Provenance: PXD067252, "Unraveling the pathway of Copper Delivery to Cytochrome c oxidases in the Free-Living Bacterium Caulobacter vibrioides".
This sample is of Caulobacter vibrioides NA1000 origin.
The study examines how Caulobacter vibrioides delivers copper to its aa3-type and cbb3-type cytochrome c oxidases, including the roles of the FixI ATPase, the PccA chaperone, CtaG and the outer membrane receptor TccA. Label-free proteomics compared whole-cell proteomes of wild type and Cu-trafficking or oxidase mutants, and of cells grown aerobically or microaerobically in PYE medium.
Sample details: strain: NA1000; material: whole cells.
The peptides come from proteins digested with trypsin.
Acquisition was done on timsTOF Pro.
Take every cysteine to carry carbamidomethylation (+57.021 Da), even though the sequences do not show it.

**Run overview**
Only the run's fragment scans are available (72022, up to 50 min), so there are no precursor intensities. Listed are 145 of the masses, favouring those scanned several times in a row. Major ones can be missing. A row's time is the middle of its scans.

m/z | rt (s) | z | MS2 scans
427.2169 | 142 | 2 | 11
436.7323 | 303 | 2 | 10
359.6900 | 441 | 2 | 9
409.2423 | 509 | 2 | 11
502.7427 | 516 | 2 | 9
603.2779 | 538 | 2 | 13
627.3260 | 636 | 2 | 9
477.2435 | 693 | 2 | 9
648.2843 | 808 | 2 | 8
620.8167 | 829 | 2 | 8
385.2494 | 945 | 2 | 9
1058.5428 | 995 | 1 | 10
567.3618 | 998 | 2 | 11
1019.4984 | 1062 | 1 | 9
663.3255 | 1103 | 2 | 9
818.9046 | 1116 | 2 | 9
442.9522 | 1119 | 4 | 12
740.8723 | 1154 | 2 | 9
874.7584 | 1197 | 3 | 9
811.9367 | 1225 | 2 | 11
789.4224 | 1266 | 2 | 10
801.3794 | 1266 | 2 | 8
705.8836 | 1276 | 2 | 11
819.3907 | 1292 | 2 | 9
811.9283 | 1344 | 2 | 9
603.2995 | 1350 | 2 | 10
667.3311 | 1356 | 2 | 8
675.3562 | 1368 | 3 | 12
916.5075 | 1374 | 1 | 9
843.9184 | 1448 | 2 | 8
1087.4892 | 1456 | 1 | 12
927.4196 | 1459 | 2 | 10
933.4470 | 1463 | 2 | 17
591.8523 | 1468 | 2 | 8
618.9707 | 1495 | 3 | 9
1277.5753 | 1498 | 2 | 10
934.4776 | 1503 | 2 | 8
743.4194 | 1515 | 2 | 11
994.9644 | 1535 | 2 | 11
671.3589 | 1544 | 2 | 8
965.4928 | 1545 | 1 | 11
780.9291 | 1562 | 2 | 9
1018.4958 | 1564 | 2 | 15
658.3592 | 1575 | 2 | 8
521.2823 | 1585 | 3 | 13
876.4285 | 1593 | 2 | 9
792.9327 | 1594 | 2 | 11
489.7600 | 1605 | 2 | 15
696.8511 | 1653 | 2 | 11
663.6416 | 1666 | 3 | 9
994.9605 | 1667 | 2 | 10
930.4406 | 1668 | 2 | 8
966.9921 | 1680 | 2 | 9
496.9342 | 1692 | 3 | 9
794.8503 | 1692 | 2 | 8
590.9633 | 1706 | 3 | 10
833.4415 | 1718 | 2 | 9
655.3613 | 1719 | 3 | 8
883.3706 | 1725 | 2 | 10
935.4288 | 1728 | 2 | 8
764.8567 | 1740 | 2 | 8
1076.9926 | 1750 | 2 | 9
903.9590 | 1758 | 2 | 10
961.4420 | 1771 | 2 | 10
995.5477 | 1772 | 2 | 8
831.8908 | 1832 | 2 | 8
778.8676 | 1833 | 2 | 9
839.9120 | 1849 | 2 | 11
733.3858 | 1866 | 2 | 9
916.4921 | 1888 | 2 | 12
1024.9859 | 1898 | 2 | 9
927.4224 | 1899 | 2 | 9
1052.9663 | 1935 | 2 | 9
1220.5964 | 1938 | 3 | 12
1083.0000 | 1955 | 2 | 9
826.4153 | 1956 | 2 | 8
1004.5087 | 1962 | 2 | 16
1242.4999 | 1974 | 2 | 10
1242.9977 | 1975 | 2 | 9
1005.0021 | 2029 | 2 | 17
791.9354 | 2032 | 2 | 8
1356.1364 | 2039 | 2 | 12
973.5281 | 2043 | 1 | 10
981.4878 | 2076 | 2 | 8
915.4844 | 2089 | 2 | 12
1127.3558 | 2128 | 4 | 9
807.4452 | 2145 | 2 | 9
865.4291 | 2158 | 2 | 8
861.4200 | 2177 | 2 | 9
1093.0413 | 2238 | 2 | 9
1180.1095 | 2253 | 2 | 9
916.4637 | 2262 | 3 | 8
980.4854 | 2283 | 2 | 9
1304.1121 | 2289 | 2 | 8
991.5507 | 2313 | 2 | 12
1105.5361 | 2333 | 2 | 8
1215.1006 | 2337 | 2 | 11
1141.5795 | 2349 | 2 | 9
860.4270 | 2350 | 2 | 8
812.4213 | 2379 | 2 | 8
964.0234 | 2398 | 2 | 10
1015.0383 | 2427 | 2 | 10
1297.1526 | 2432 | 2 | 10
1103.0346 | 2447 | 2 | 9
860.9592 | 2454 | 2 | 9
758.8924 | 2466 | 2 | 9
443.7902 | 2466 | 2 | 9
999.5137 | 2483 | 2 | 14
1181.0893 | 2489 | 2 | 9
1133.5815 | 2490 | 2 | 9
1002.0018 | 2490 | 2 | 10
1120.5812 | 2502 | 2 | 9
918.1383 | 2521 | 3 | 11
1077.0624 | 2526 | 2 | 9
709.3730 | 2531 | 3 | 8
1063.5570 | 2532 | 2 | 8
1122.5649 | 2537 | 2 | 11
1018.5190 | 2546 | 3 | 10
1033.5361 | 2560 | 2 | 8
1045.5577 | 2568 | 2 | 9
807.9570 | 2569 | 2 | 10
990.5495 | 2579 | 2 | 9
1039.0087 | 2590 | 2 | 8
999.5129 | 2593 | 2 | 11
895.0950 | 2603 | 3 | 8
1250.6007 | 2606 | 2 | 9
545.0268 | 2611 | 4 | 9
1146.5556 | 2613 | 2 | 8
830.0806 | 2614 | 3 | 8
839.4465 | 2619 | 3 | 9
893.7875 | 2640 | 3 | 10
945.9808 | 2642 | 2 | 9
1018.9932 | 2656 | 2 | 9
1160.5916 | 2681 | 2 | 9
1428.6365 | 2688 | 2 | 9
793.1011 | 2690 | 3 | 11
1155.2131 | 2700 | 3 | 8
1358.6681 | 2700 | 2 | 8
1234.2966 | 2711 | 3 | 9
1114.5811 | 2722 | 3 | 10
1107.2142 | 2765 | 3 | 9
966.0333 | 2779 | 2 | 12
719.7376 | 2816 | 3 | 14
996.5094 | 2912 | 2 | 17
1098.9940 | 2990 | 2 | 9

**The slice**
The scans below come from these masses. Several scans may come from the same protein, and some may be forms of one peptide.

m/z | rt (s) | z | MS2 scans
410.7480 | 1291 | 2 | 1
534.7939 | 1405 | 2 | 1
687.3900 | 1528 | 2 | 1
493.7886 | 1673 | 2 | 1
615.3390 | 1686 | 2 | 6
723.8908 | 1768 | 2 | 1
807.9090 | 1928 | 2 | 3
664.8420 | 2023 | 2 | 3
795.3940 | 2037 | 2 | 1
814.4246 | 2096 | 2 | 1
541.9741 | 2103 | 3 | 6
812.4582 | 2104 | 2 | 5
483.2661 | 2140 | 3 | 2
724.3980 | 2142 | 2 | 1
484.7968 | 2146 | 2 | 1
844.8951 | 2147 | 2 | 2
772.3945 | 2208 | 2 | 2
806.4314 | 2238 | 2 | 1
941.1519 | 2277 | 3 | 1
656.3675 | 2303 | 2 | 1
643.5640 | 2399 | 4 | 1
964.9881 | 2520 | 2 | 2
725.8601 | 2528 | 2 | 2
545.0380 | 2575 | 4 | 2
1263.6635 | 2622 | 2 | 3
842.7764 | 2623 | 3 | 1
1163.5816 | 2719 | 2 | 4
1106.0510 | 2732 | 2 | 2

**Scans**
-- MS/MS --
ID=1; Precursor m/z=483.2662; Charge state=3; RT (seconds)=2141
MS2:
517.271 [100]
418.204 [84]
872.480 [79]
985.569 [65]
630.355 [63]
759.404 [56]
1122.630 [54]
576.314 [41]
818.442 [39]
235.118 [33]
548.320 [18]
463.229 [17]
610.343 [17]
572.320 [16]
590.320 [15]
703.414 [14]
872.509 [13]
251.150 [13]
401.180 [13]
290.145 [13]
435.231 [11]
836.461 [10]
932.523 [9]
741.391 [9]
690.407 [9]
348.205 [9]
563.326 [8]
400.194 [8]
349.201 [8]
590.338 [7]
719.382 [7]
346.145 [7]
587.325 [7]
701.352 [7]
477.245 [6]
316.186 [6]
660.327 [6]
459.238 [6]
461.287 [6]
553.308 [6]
Rank 1: VEPHLIELVQDR [99%]
Source protein: Penicillin-binding protein 1A (pbpY, A0A0H3C958)
Identified fragments: 517.271 y4, 418.204 y3, 872.480 y7, 985.569 y8, 630.355 y5, 759.404 y6, 1122.630 y9, 576.314 b5, 818.442 b7, 235.118 int PH, 548.320 a5, 463.229 b4, 610.343 y10++, 703.414 int PHLIEL, 251.150 int HL, 401.180 y3-NH3, 290.145 y2, 435.231 a4, 741.391 y6-H2O, 348.205 int PHL, 400.194 y3-H2O, 477.245 int EPHL, 461.287 int PHLI, 553.308 y9-NH3++

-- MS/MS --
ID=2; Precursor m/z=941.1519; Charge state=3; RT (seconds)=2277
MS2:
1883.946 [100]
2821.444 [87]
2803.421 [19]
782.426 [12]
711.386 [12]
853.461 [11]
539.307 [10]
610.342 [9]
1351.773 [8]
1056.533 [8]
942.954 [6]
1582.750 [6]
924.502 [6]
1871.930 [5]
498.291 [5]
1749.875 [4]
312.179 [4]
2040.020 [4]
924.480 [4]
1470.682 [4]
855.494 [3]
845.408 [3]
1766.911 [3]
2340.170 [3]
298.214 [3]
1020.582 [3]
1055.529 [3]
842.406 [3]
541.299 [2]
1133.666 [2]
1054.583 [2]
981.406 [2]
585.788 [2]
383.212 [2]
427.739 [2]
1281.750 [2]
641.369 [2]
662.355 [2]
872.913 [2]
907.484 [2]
Rank 1: LLAAEPRPTAIFAANDDMAAATAGVAHR [99%]
Source protein: Transcriptional regulator xylR (xylR, A0A0H3CCI6)
Identified fragments: 2821.444 precursor, 782.426 y8, 711.386 y7, 853.461 y9, 539.307 y5, 610.342 y6, 1351.773 b13, 924.502 y10, 498.291 b5, 1749.875 b17-NH3, 312.179 y2, 2040.020 b20, 1470.682 y15, 1766.911 b17, 2340.170 b24, 298.214 b3, 1020.582 b10, 1055.529 y11, 1133.666 b11, 585.788 y12++, 383.212 y3, 907.484 y10-NH3

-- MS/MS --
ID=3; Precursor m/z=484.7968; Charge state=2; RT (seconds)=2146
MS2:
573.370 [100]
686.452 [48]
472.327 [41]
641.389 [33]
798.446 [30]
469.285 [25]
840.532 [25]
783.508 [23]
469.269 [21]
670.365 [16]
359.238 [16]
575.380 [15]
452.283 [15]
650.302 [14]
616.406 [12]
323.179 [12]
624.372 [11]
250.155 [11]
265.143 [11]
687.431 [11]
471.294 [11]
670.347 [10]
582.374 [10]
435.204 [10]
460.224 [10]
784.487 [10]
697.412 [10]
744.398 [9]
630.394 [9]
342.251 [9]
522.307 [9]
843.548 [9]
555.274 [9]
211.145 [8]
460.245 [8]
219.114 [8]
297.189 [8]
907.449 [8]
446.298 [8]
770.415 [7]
Rank 1: AGGPITLALR [99%]
Source protein: Pilus assembly protein CpaB (cpaB, A0A0H3CC71)
Identified fragments: 573.370 y5, 686.452 y6, 472.327 y4, 840.532 y8, 783.508 y7, 359.238 y3

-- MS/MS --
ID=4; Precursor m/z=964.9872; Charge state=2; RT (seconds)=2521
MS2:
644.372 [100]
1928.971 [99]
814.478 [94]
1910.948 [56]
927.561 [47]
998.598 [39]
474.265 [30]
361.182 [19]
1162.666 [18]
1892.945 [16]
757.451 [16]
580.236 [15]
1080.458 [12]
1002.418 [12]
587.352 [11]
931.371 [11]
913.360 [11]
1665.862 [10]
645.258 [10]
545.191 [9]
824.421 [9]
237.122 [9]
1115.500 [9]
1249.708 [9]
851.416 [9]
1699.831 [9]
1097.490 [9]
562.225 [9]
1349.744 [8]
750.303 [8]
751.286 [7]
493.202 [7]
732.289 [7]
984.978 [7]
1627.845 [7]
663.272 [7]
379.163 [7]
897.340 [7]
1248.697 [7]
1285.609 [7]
Rank 1: TYNNSTSYALGIGLLADR [99%]
Source protein: Membrane-bound lytic murein transglycosylase B (CCNA_03431, A0A0H3CBK3)
Identified fragments: 644.372 y6, 1928.971 precursor, 814.478 y8, 927.561 y9, 998.598 y10, 474.265 y4, 361.182 y3, 757.451 y7, 580.236 b5, 1002.418 b9, 587.352 y5, 931.371 b8, 913.360 b8-H2O, 824.421 y16-NH3++, 237.122 a2, 1115.500 b10, 1249.708 y12 isotope, 1097.490 b10-H2O, 562.225 b5-H2O, 1349.744 y13, 750.303 b7-H2O, 751.286 b7-NH3, 493.202 b4, 663.272 b6-H2O, 379.163 b3, 1248.697 y12, 1285.609 b12

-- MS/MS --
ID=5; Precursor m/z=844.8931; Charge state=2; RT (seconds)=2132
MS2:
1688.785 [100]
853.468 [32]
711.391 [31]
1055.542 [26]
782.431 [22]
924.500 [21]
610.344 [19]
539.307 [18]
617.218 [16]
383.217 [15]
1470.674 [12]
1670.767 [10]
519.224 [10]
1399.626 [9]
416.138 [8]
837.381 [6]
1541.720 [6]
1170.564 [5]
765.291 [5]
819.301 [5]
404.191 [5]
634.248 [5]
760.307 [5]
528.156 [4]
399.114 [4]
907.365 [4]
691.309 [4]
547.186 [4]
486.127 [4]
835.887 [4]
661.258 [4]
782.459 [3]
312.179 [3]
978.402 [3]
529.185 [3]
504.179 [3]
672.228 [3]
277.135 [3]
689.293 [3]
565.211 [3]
Relative to scan 2, the neutral mass is about 1132.66 Da lighter. Shared peaks include scan 2's y5, y6, y7, y8, y9, y10, y11 and y15. Moved by the same mass: scan 2's b17 to 634.248 (b6 here), b20 to 907.365 (b9 here).
Rank 1: FAANDDMAAATAGVAHR [99%]
Source protein: Transcriptional regulator xylR (xylR, A0A0H3CCI6)
Identified fragments: 1688.785 precursor, 853.468 y9, 711.391 y7, 1055.542 y11, 782.431 y8, 924.500 y10, 610.344 y6, 539.307 y5, 617.218 b6-NH3, 383.217 y3, 1470.674 y15, 519.224 b5, 1541.720 y16, 1170.564 y12, 765.291 b7, 819.301 b8-NH3, 404.191 b4, 634.248 b6, 907.365 b9, 835.887 precursor-H2O++, 312.179 y2, 978.402 b10

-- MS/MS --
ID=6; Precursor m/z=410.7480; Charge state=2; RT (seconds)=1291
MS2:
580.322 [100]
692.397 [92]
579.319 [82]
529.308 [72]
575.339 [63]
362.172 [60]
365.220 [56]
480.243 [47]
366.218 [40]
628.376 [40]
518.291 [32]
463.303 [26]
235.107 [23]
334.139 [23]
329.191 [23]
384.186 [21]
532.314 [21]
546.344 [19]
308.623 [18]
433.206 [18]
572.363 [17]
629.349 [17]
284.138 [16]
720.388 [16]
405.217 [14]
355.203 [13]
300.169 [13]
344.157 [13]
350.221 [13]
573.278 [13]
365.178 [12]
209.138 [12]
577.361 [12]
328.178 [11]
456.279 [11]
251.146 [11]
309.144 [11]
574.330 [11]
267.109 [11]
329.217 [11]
Rank 1: KIVDFAK [95%]
Source protein: Penicillin-binding protein 1A (pbpY, A0A0H3C958)
Identified fragments: 692.397 y6, 579.319 y5, 362.172 int VDF, 365.220 y3, 480.243 y4, 334.139 int DFA, 433.206 int VDFA, 456.279 b4
Likely interfering peptide: HVLLHVKPER, charge 3, m/z 409.91; its peaks: 350.221 b3, 463.303 b4, 529.308 y4, 628.376 y5

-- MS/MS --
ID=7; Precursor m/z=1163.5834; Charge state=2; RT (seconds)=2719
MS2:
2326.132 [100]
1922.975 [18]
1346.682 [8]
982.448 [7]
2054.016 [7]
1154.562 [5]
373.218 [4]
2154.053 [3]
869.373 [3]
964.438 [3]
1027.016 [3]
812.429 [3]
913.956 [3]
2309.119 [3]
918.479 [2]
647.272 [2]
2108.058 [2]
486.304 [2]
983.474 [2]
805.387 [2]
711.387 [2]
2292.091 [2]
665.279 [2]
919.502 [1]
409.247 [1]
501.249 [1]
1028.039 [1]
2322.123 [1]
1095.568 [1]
Rank 1: FAGGAPPITPWPVETPLSMSDR [90%]
Source protein: Membrane-bound lytic murein transglycosylase B (CCNA_03431, A0A0H3CBK3)
Identified fragments: 1922.975 y17, 812.429 b9, 2108.058 y20, 805.387 y7, 711.387 b8, 501.249 b6, 1095.568 b11
Likely interfering peptide: SSTPEYGFLPTTEPMGFLPTR, charge 2, m/z 1164.56; its peaks: 373.218 y3, 486.304 y4, 665.279 b6, 869.373 b8, 1346.682 y12

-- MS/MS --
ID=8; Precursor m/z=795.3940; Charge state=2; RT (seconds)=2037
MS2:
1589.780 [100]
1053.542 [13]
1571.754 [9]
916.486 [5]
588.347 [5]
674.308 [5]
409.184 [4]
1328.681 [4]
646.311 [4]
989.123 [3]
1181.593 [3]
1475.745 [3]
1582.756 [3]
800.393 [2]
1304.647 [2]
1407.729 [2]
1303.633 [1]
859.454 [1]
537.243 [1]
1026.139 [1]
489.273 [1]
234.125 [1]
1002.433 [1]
Rank 1: NFFQHGGVDVGGLSR [99%]
Source protein: Penicillin-binding protein 1A (pbpY, A0A0H3C958)
Identified fragments: 1589.780 precursor, 1053.542 y11, 916.486 y10, 588.347 y6, 674.308 b5, 409.184 b3, 1328.681 y13, 646.311 a5, 1181.593 y12, 1475.745 y14, 859.454 y9, 537.243 b4, 489.273 y5, 234.125 a2, 1002.433 b9

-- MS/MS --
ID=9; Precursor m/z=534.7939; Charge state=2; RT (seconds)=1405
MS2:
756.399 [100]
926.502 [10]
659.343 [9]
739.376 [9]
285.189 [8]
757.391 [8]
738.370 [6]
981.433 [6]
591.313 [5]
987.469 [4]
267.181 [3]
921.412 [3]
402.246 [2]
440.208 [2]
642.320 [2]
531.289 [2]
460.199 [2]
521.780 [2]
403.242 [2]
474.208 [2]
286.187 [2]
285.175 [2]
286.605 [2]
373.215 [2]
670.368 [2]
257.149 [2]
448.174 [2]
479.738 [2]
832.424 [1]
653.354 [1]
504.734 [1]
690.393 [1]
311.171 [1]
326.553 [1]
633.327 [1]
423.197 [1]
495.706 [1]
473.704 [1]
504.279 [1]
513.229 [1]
Rank 1: AAGIPQENIR [99%]
Source protein: Transcriptional regulator xylR (xylR, A0A0H3CCI6)
Identified fragments: 756.399 y6, 926.502 y8, 659.343 y5, 739.376 y6-NH3, 402.246 y3, 642.320 y5-NH3, 531.289 y4

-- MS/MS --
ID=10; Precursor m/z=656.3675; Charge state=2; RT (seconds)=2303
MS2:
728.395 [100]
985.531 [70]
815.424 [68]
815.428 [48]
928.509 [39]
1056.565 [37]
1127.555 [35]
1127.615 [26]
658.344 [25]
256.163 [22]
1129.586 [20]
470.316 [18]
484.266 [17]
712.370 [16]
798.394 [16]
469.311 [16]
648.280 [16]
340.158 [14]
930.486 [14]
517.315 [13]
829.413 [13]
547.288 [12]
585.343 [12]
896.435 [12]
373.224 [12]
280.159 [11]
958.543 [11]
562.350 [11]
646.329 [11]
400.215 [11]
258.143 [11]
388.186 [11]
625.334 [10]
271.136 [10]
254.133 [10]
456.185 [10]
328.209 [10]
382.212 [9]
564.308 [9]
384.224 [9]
Rank 1: AIAAGLSPDLLDR [99%]
Source protein: Membrane-bound lytic murein transglycosylase B (CCNA_03431, A0A0H3CBK3)
Identified fragments: 728.395 y6, 985.531 y9, 815.424 y7, 928.509 y8, 1056.565 y10, 1127.615 y11, 256.163 b3, 484.266 y9-H2O++, 798.394 y7-NH3, 258.143 int GLS, 564.308 y11++, 384.224 b5

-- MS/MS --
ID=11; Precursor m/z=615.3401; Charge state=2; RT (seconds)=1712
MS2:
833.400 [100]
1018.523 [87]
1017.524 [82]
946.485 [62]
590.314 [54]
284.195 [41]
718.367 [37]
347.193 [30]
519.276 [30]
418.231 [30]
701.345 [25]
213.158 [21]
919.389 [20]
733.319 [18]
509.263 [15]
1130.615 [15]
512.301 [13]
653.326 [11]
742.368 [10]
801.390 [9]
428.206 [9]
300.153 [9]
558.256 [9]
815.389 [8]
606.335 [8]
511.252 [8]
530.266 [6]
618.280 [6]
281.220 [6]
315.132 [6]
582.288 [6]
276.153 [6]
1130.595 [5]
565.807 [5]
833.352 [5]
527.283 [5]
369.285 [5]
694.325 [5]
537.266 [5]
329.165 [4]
Rank 1: VLALDQATAAEK [99%]
Source protein: Pilus assembly protein CpaB (cpaB, A0A0H3CC71)
Identified fragments: 833.400 y8, 1018.523 y10 isotope, 1017.524 y10, 946.485 y9, 590.314 y6, 284.195 b3, 718.367 y7, 347.193 y3, 519.276 y5, 418.231 y4, 701.345 y7-NH3, 213.158 b2, 509.263 y10++, 1130.615 y11, 512.301 b5, 815.389 y8-H2O, 606.335 precursor-H2O++, 315.132 int DQA, 276.153 y2, 565.807 y11++

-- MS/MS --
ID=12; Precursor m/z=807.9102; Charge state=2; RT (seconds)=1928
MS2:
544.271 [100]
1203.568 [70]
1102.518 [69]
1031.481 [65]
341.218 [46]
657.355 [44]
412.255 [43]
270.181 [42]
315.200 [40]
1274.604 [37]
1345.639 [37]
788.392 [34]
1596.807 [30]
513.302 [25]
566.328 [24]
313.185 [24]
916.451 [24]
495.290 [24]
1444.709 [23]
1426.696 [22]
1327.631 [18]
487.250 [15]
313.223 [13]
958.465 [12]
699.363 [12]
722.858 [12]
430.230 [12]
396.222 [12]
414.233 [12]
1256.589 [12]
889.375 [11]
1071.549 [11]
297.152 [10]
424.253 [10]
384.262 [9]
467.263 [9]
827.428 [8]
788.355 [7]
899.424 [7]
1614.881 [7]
Rank 1: AVVAATADQMIGGDPAK [99%]
Source protein: Pilus assembly protein CpaB (cpaB, A0A0H3CC71)
Identified fragments: 544.271 y6, 1203.568 y12, 1102.518 y11, 1031.481 y10, 341.218 b4, 657.355 y7, 412.255 b5, 270.181 b3, 315.200 y3, 1274.604 y13, 1345.639 y14, 788.392 y8, 513.302 b6, 566.328 b7-H2O, 916.451 y9, 495.290 b6-H2O, 1444.709 y15, 1426.696 y15-H2O, 1327.631 y14-H2O, 487.250 y5, 313.223 a4, 958.465 b10, 699.363 b8, 722.858 y15++, 430.230 y4, 1256.589 y13-H2O, 1071.549 b11, 384.262 a5, 827.428 b9, 899.424 y9-NH3

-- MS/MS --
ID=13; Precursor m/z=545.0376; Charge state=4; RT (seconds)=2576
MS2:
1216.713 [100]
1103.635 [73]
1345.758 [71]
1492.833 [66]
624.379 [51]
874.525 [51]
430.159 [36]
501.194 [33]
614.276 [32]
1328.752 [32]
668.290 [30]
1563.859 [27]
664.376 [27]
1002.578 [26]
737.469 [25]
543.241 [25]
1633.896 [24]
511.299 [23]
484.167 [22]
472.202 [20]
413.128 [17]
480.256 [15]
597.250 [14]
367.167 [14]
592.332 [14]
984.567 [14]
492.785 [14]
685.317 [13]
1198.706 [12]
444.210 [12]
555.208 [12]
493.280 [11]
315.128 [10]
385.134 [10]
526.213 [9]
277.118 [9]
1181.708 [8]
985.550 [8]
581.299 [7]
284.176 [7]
Rank 1: IDNEAAAFELTQHLIGLGHK [99%]
Source protein: Transcriptional regulator xylR (xylR, A0A0H3CCI6)
Identified fragments: 1216.713 y11, 1103.635 y10, 1345.758 y12, 1492.833 y13, 624.379 y6, 874.525 y8, 430.159 int DNEA, 614.276 b6, 1328.752 y12-NH3, 668.290 b7-NH3, 1563.859 y14, 664.376 y12-H2O++, 1002.578 y9, 737.469 y7, 543.241 b5, 511.299 y5, 472.202 b4, 480.256 int LTQH, 597.250 b6-NH3, 685.317 b7, 1198.706 y11-H2O, 444.210 a4, 493.280 y9-NH3++, 315.128 int NEA, 526.213 b5-NH3, 277.118 int FE, 985.550 y9-NH3, 284.176 y2

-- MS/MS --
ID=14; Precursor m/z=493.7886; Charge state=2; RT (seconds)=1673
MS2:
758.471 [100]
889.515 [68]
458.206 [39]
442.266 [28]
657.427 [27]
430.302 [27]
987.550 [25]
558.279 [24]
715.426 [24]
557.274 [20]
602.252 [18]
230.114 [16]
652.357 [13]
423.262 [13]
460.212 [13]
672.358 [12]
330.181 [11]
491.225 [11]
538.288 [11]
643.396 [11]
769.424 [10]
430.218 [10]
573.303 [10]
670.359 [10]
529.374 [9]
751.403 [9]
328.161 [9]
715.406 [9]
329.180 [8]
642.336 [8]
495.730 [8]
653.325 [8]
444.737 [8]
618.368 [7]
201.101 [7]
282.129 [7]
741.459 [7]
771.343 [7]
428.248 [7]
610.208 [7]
Rank 1: PMTQVLVAK [99%]
Source protein: Pilus assembly protein CpaB (cpaB, A0A0H3CC71)
Identified fragments: 758.471 y7, 889.515 y8, 458.206 b4, 442.266 int TQVL, 657.427 y6, 430.302 y4, 557.274 b5, 230.114 int TQ, 769.424 b7, 670.359 b6, 529.374 y5, 329.180 int TQV, 653.325 b6-NH3

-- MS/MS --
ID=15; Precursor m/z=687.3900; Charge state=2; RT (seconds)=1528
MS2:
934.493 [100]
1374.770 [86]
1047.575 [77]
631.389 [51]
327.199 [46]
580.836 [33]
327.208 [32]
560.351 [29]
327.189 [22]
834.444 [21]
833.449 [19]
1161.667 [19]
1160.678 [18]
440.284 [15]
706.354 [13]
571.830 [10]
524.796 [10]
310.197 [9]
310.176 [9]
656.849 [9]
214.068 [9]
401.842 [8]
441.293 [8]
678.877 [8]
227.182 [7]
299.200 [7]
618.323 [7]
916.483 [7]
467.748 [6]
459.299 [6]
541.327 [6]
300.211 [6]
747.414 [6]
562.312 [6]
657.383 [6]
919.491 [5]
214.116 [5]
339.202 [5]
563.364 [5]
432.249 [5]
Rank 1: NVLLTSDATVGRK [99%]
Source protein: Penicillin-binding protein 1A (pbpY, A0A0H3C958)
Identified fragments: 934.493 y9, 1047.575 y10, 631.389 y6, 327.199 b3, 580.836 y11++, 560.351 y5, 833.449 y8, 1160.678 y11, 440.284 b4, 571.830 y11-H2O++, 310.176 b3-NH3, 441.293 y4-H2O, 678.877 precursor-NH3++, 916.483 y9-H2O, 467.748 y9++, 459.299 y4, 541.327 b5, 214.116 b2

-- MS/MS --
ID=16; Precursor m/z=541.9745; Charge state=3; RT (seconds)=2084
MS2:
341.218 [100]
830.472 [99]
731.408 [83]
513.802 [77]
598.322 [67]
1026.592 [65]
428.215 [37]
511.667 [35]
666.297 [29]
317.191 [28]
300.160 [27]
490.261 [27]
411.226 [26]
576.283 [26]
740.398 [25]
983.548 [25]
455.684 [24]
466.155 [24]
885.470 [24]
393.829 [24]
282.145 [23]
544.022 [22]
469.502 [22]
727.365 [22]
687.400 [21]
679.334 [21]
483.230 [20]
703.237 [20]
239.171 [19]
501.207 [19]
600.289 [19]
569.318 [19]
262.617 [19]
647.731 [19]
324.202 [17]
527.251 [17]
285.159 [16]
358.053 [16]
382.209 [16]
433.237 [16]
Rank 1: VALEGQPVVDFKPPK [90%]
Source protein: Penicillin-binding protein 1A (pbpY, A0A0H3C958)
Identified fragments: 341.218 y3, 830.472 y7, 731.408 y6, 513.802 y9++, 598.322 b6, 1026.592 y9, 428.215 int LEGQ, 490.261 int VDFK, 411.226 int PVVD, 569.318 y10-NH3++, 382.209 int GQPV

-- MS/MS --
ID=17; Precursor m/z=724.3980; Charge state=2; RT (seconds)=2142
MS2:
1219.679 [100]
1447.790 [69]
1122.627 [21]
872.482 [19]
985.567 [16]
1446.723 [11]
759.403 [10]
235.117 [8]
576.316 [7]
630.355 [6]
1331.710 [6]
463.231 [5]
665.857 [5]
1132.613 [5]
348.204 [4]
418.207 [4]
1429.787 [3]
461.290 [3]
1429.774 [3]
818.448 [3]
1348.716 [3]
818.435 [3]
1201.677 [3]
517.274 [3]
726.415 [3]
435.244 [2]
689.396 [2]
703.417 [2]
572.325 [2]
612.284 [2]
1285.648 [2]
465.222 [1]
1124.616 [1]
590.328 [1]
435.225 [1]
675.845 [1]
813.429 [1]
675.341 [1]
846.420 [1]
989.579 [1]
Same neutral mass as scan 1, in a different charge state and at about the same time. The peaks in common include scan 1's b7, y3, y4, y5, y6, y7, y8 and y9.
Rank 1: VEPHLIELVQDR [99%]
Source protein: Penicillin-binding protein 1A (pbpY, A0A0H3C958)
Identified fragments: 1219.679 y10, 1447.790 precursor, 1122.627 y9, 872.482 y7, 985.567 y8, 759.403 y6, 235.117 int PH, 576.316 b5, 630.355 y5, 1331.710 y11-NH3, 463.231 b4, 665.857 y11-H2O++, 348.204 int PHL, 418.207 y3, 461.290 int PHLI, 1348.716 y11, 818.435 b7, 1201.677 y10-H2O, 517.274 y4, 689.396 b6, 703.417 int PHLIEL, 590.328 int PHLIE

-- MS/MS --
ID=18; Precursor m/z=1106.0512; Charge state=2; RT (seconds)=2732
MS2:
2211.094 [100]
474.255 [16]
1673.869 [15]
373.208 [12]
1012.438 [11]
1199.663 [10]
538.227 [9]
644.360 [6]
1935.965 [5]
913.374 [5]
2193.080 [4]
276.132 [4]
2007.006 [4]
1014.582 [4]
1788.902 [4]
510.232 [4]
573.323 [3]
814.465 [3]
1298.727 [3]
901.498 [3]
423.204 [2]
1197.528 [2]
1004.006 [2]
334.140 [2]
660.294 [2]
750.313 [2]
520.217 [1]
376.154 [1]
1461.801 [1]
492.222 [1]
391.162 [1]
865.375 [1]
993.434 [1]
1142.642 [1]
Rank 1: GFAFDPDYVGQLSGLAVTPEK [99%]
Source protein: Phenylalanine--tRNA ligase beta subunit (pheT, Q9A9E5)
Identified fragments: 2211.094 precursor, 474.255 y4, 1673.869 y16, 373.208 y3, 1012.438 b9, 1199.663 y12, 538.227 b5, 644.360 y6, 1935.965 b19, 913.374 b8, 276.132 b3, 2007.006 y19, 1014.582 y10, 1788.902 y17, 510.232 a5, 573.323 y5, 814.465 y8, 1298.727 y13, 901.498 y9, 423.204 b4, 1197.528 b11, 1004.006 y19++, 334.140 int AFD, 660.294 int PDYVGQ, 750.313 b7, 520.217 b5-H2O, 1461.801 y14, 1142.642 y11

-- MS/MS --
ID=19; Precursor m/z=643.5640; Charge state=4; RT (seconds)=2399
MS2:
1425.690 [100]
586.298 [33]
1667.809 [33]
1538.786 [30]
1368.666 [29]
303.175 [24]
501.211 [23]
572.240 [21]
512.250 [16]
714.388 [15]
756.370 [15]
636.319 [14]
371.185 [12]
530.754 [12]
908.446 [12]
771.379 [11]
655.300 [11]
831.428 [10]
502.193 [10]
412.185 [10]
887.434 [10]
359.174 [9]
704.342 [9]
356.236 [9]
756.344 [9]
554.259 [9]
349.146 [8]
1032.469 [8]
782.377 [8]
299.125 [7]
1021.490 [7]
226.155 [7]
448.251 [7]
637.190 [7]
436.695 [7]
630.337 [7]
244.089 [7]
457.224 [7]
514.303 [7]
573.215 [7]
Rank 1: [Gln->pyro-Glu]-QGFADAALFEIGPTFHGDKPADQR [90%]
Source protein: Phenylalanine--tRNA ligase beta subunit (pheT, Q9A9E5)
Identified fragments: 1425.690 y13, 586.298 y5, 1667.809 y15, 1538.786 y14, 1368.666 y12, 303.175 y2, 512.250 y9++, 714.388 y6, 636.319 y11++, 502.193 b5, 412.185 int PADQ, 704.342 y13-H2O++, 226.155 int KP

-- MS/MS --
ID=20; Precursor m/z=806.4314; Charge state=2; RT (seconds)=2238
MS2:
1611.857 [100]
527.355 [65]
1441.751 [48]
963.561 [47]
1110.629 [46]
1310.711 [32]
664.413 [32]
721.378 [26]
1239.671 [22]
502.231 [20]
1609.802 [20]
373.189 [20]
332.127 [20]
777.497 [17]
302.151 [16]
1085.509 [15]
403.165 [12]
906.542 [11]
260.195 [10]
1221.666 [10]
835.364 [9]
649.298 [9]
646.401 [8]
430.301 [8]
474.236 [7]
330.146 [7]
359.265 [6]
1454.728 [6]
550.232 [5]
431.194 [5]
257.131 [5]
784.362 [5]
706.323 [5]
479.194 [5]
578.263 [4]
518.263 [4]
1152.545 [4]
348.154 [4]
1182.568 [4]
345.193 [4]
Rank 1: AVMAEFGEIHPAVLK [99%]
Source protein: Phenylalanine--tRNA ligase beta subunit (pheT, Q9A9E5)
Identified fragments: 1611.857 precursor, 527.355 y5, 1441.751 y13, 963.561 y9, 1110.629 y10, 1310.711 y12, 664.413 y6, 721.378 y13++, 1239.671 y11, 502.231 b5, 373.189 b4, 332.127 int MAE, 777.497 y7, 302.151 b3, 1085.509 b10, 906.542 y8, 260.195 y2, 1221.666 y11-H2O, 835.364 b8, 649.298 b6, 430.301 y4, 474.236 a5, 330.146 int AEF-H2O, 359.265 y3, 431.194 int VMAE, 706.323 b7, 479.194 int MAEF, 348.154 int AEF, 1182.568 b11, 345.193 a4

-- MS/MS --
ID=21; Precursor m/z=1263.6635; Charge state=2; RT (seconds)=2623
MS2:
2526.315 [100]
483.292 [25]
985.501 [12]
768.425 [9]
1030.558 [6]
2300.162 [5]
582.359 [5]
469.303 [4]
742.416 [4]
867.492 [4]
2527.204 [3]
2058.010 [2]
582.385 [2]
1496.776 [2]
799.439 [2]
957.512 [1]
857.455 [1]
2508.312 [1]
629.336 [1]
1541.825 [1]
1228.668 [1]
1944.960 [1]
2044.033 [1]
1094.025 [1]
Rank 1: LILELCGGEPSEVVYVGEVPAAPK [99%]
Source protein: Phenylalanine--tRNA ligase beta subunit (pheT, Q9A9E5)
Identified fragments: 2526.315 precursor, 483.292 y5, 985.501 b9, 768.425 y8, 1030.558 y10, 2300.162 y22, 582.359 y6, 469.303 b4, 742.416 b6, 867.492 y9, 2058.010 y20, 582.385 b5, 1496.776 b14, 799.439 b7, 957.512 a9, 1541.825 y15, 1944.960 b18, 2044.033 b19, 1094.025 y21++

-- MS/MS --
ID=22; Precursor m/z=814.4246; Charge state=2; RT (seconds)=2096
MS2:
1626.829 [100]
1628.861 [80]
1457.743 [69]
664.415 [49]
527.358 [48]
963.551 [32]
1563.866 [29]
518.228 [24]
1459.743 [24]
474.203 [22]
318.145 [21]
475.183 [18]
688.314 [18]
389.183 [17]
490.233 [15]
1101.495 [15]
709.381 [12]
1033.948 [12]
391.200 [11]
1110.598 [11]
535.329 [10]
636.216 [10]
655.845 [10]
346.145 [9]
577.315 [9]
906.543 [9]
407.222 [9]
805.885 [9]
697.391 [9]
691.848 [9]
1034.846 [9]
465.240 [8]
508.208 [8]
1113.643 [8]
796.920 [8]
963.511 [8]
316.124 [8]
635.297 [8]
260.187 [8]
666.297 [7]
Against scan 20, the neutral mass is about 15.99 Da heavier. The peaks in common include that scan's y5, y6, y8 and y9. Shifted by that mass: that scan's b3 to 318.145, b4 to 389.183, b5 to 518.228, b10 to 1101.495, y13 to 1457.743.
Rank 1: AVM[Oxidation]AEFGEIHPAVLK [99%]
Source protein: Phenylalanine--tRNA ligase beta subunit (pheT, Q9A9E5)
Identified fragments: 1457.743 y13, 664.415 y6, 527.358 y5, 963.551 y9, 518.228 b5, 318.145 b3, 389.183 b4, 490.233 a5, 1101.495 b10, 906.543 y8, 635.297 b12++

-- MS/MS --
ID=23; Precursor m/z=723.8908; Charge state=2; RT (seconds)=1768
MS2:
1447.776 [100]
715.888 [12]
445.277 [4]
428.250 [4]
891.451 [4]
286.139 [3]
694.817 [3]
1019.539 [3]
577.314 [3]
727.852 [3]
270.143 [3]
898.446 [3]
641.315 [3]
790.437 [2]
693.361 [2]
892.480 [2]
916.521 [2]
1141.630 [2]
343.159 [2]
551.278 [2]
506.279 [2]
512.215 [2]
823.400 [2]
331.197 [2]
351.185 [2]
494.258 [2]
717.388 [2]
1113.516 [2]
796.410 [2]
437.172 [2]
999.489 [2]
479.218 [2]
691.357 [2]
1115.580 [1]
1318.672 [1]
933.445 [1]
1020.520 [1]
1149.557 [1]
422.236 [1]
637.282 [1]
Rank 1: KGLEQSINAMTVR [90%]
Source protein: Penicillin-binding protein 1A (pbpY, A0A0H3C958)
Identified fragments: 428.250 b4, 1019.539 y9, 577.314 y5, 506.279 y4, 691.357 y6, 1318.672 y12

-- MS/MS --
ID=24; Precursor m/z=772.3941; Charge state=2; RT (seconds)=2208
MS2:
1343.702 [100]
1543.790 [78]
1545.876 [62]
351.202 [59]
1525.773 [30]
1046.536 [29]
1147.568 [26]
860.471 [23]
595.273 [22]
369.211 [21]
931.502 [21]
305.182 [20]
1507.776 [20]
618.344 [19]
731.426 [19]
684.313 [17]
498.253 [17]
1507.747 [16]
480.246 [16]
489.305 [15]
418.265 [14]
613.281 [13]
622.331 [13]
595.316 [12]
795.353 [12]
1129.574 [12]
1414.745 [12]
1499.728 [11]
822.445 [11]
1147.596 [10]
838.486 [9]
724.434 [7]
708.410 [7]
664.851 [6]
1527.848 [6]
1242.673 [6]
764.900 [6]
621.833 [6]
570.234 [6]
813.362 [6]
Rank 1: EATLT[Dehydrated]DAEIEALSAK [40%]; or EAT[Dehydrated]LTDAEIEALSAK [35%]; or another sequence or form [25%]
Same sequence; the site is what is uncertain.
Source protein: Phenylalanine--tRNA ligase beta subunit (pheT, Q9A9E5), if the peptide is right
Identified fragments, taking the likeliest candidate: 1343.702 y13, 1543.790 precursor, 1046.536 y10, 860.471 y8, 595.273 b6-H2O, 369.211 int ATLT[Dehydrated], 931.502 y9, 305.182 y3, 618.344 y6, 731.426 y7, 684.313 b7, 498.253 b5, 480.246 b5-H2O, 489.305 y5, 418.265 y4, 613.281 b6, 795.353 b8-H2O, 1129.574 y11, 1414.745 y14, 1242.673 y12, 621.833 y12++, 813.362 b8

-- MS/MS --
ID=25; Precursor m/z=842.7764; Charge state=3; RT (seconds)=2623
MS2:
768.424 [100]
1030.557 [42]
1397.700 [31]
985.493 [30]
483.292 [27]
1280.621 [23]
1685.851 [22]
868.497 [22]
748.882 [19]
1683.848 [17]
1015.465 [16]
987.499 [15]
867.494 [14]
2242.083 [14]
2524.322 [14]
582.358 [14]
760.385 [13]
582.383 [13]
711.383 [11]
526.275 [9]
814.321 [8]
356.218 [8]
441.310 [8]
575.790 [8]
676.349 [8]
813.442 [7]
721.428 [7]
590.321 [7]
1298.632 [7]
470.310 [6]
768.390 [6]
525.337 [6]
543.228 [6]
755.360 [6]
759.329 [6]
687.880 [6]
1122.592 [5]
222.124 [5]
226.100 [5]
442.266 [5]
Same neutral mass as scan 21, at another charge and at about the same time. Shared peaks include that scan's b5, b9, y5, y6, y8, y9 and y10.
Rank 1: LILELCGGEPSEVVYVGEVPAAPK [90%]
Source protein: Phenylalanine--tRNA ligase beta subunit (pheT, Q9A9E5)
Identified fragments: 768.424 y8, 1030.557 y10, 1397.700 b13, 985.493 b9, 483.292 y5, 1280.621 b12-H2O, 867.494 y9, 582.358 y6, 582.383 b5, 356.218 int ILE, 1298.632 b12

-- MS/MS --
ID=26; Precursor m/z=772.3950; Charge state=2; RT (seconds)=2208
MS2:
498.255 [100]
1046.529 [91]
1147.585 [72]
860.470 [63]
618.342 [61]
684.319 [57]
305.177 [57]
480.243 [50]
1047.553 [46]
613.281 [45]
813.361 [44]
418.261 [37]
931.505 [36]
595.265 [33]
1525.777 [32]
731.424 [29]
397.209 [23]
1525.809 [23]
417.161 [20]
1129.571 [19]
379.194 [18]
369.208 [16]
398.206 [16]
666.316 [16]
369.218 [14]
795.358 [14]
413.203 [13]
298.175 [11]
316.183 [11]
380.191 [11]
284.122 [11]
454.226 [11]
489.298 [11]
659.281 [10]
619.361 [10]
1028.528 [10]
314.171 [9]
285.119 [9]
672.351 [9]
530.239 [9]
Rank 1: [Glu->pyro-Glu]-EATLTDAEIEALSAK [70%]; or another sequence or form [30%]
Source protein: Phenylalanine--tRNA ligase beta subunit (pheT, Q9A9E5), if the peptide is right
Identified fragments: 498.255 b5, 1046.529 y10, 1147.585 y11, 860.470 y8, 618.342 y6, 684.319 b7, 305.177 y3, 480.243 b5-H2O, 613.281 b6, 813.361 b8, 418.261 y4, 931.505 y9, 595.265 b6-H2O, 731.424 y7, 397.209 b4, 417.161 int TDAE, 1129.571 y11-H2O, 379.194 b4-H2O, 666.316 b7-H2O, 795.358 b8-H2O, 298.175 int TLT-H2O, 316.183 int TLT, 284.122 b3, 489.298 y5, 1028.528 y10-H2O, 314.171 int AEI, 672.351 y13-H2O++

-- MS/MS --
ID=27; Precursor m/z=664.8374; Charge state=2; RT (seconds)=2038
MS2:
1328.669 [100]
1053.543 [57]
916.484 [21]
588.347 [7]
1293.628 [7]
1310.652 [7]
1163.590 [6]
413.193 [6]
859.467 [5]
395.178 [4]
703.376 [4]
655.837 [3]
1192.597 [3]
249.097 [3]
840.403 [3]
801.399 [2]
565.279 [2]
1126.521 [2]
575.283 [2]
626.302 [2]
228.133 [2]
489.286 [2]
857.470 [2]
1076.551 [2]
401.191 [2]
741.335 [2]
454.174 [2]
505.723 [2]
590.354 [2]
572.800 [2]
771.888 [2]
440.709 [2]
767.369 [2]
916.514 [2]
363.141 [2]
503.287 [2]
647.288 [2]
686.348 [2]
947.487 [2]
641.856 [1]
Compared with scan 8, this peptide measures about 261.11 Da lighter. Shared peaks include that scan's y6, y9, y10 and y11. Shifted by that mass: that scan's b5 to 413.193 (b3 here), b9 to 741.335 (b7 here).
Rank 1: FQHGGVDVGGLSR [99%]
Source protein: Penicillin-binding protein 1A (pbpY, A0A0H3C958)
Identified fragments: 1328.669 precursor, 1053.543 y11, 916.484 y10, 588.347 y6, 1163.590 y12-H2O, 413.193 b3, 859.467 y9, 395.178 b3-H2O, 703.376 y7, 655.837 precursor-H2O++, 840.403 b8, 626.302 b6, 228.133 int GGL, 489.286 y5, 741.335 b7, 440.709 b9-NH3++, 686.348 y7-NH3

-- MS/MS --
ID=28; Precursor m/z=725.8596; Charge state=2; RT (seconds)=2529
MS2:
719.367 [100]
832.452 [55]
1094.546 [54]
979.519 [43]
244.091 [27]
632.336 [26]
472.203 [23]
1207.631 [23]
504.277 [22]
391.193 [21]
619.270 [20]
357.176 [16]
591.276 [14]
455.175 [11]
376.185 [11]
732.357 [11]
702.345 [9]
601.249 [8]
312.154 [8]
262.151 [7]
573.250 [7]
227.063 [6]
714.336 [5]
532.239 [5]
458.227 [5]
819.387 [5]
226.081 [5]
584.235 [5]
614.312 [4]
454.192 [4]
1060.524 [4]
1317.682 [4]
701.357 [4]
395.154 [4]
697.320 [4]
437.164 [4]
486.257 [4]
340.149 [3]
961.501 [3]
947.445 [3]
Rank 1: DQLDFLSQIESR [99%]
Source protein: Membrane-bound lytic murein transglycosylase B (CCNA_03431, A0A0H3CBK3)
Identified fragments: 719.367 y6, 832.452 y7, 1094.546 y9, 979.519 y8, 244.091 b2, 632.336 y5, 472.203 b4, 1207.631 y10, 504.277 y4, 391.193 y3, 619.270 b5, 357.176 b3, 591.276 a5, 455.175 b4-NH3, 376.185 int LDF, 732.357 b6, 702.345 y6-NH3, 262.151 y2, 227.063 b2-NH3, 458.227 int SQIE, 819.387 b7, 226.081 b2-H2O, 454.192 b4-H2O, 1060.524 b9, 1317.682 y11-H2O, 701.357 y6-H2O, 340.149 b3-NH3, 961.501 y8-H2O, 947.445 b8

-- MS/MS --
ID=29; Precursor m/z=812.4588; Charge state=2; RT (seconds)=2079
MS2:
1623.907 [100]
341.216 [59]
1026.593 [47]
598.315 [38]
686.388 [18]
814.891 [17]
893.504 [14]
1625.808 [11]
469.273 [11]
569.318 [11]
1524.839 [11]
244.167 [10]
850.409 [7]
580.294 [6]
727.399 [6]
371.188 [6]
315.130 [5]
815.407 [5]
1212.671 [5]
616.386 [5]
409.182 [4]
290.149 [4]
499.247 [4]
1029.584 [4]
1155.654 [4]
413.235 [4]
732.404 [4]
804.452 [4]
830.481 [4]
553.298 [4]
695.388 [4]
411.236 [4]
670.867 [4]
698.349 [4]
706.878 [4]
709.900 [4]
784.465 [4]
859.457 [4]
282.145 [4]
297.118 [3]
Same neutral mass as scan 16, in a different charge state and at about the same time. The peaks in common include that scan's b6, y3, y7 and y9.
Rank 1: VALEGQPVVDFKPPK [99%]
Source protein: Penicillin-binding protein 1A (pbpY, A0A0H3C958)
Identified fragments: 1623.907 precursor, 341.216 y3, 1026.593 y9, 598.315 b6, 686.388 int PVVDFK, 893.504 b9, 569.318 y10-NH3++, 1524.839 y14, 244.167 y2, 580.294 b6-H2O, 727.399 y13++, 371.188 int ALEG, 315.130 int EGQ, 616.386 y5, 413.235 b4, 830.481 y7, 670.867 y12++, 297.118 int EGQ-H2O

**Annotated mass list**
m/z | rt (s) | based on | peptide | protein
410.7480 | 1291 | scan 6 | KIVDFAK | pbpY
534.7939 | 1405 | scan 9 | AAGIPQENIR | xylR
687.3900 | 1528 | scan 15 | NVLLTSDATVGRK | pbpY
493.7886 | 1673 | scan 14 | PMTQVLVAK | cpaB
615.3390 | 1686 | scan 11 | VLALDQATAAEK | cpaB
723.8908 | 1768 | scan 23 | KGLEQSINAMTVR | pbpY
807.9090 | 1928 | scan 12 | AVVAATADQMIGGDPAK | cpaB
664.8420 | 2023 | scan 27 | FQHGGVDVGGLSR | pbpY
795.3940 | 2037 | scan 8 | NFFQHGGVDVGGLSR | pbpY
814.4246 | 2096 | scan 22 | AVM[Oxidation]AEFGEIHPAVLK | pheT
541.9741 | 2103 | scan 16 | VALEGQPVVDFKPPK | pbpY
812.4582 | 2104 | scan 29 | VALEGQPVVDFKPPK | pbpY
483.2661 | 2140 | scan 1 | VEPHLIELVQDR | pbpY
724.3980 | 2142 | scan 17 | VEPHLIELVQDR | pbpY
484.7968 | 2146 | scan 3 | AGGPITLALR | cpaB
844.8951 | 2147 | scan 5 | FAANDDMAAATAGVAHR | xylR
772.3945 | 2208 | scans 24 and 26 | [Glu->pyro-Glu]-EATLTDAEIEALSAK (uncertain) | pheT, if the peptide is right
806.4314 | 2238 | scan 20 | AVMAEFGEIHPAVLK | pheT
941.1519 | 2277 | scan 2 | LLAAEPRPTAIFAANDDMAAATAGVAHR | xylR
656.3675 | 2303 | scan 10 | AIAAGLSPDLLDR | Membrane-bound lytic murein transglycosylase B (A0A0H3CBK3)
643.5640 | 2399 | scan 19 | [Gln->pyro-Glu]-QGFADAALFEIGPTFHGDKPADQR | pheT
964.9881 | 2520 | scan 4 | TYNNSTSYALGIGLLADR | Membrane-bound lytic murein transglycosylase B (A0A0H3CBK3)
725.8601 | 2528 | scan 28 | DQLDFLSQIESR | Membrane-bound lytic murein transglycosylase B (A0A0H3CBK3)
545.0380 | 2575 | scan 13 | IDNEAAAFELTQHLIGLGHK | xylR
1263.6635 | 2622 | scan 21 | LILELCGGEPSEVVYVGEVPAAPK | pheT
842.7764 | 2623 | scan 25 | LILELCGGEPSEVVYVGEVPAAPK | pheT
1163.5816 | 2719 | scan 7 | FAGGAPPITPWPVETPLSMSDR | Membrane-bound lytic murein transglycosylase B (A0A0H3CBK3)
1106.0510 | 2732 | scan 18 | GFAFDPDYVGQLSGLAVTPEK | pheT

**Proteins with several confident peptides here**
- Scans 1, 6, 8, 15, 16, 17, 23, 27 and 29: 7 peptides of Penicillin-binding protein 1A (pbpY, A0A0H3C958). These scans cover residues 95-109, 137-149, 510-522, 531-537, 577-588 and 711-725 of its 789 residues.
- Scans 2, 5, 9 and 13: 4 peptides of Transcriptional regulator xylR (xylR, A0A0H3CCI6). These scans cover residues 172-191, 218-227 and 245-272 of its 351 residues.
- Scans 3, 11, 12 and 14: 4 peptides of Pilus assembly protein CpaB (cpaB, A0A0H3CC71). These scans cover residues 50-58, 105-121, 213-224 and 251-260 of its 297 residues.
- Scans 4, 7, 10 and 28: 4 peptides of Membrane-bound lytic murein transglycosylase B (CCNA_03431, A0A0H3CBK3). These scans cover residues 70-82, 128-139 and 334-373 of its 433 residues.
- Scans 18, 19, 20, 21, 22 and 25: 4 peptides of Phenylalanine--tRNA ligase beta subunit (pheT, Q9A9E5). These scans cover residues 383-427, 565-588 and 657-671 of its 799 residues. Scans 24 and 26 may belong here too.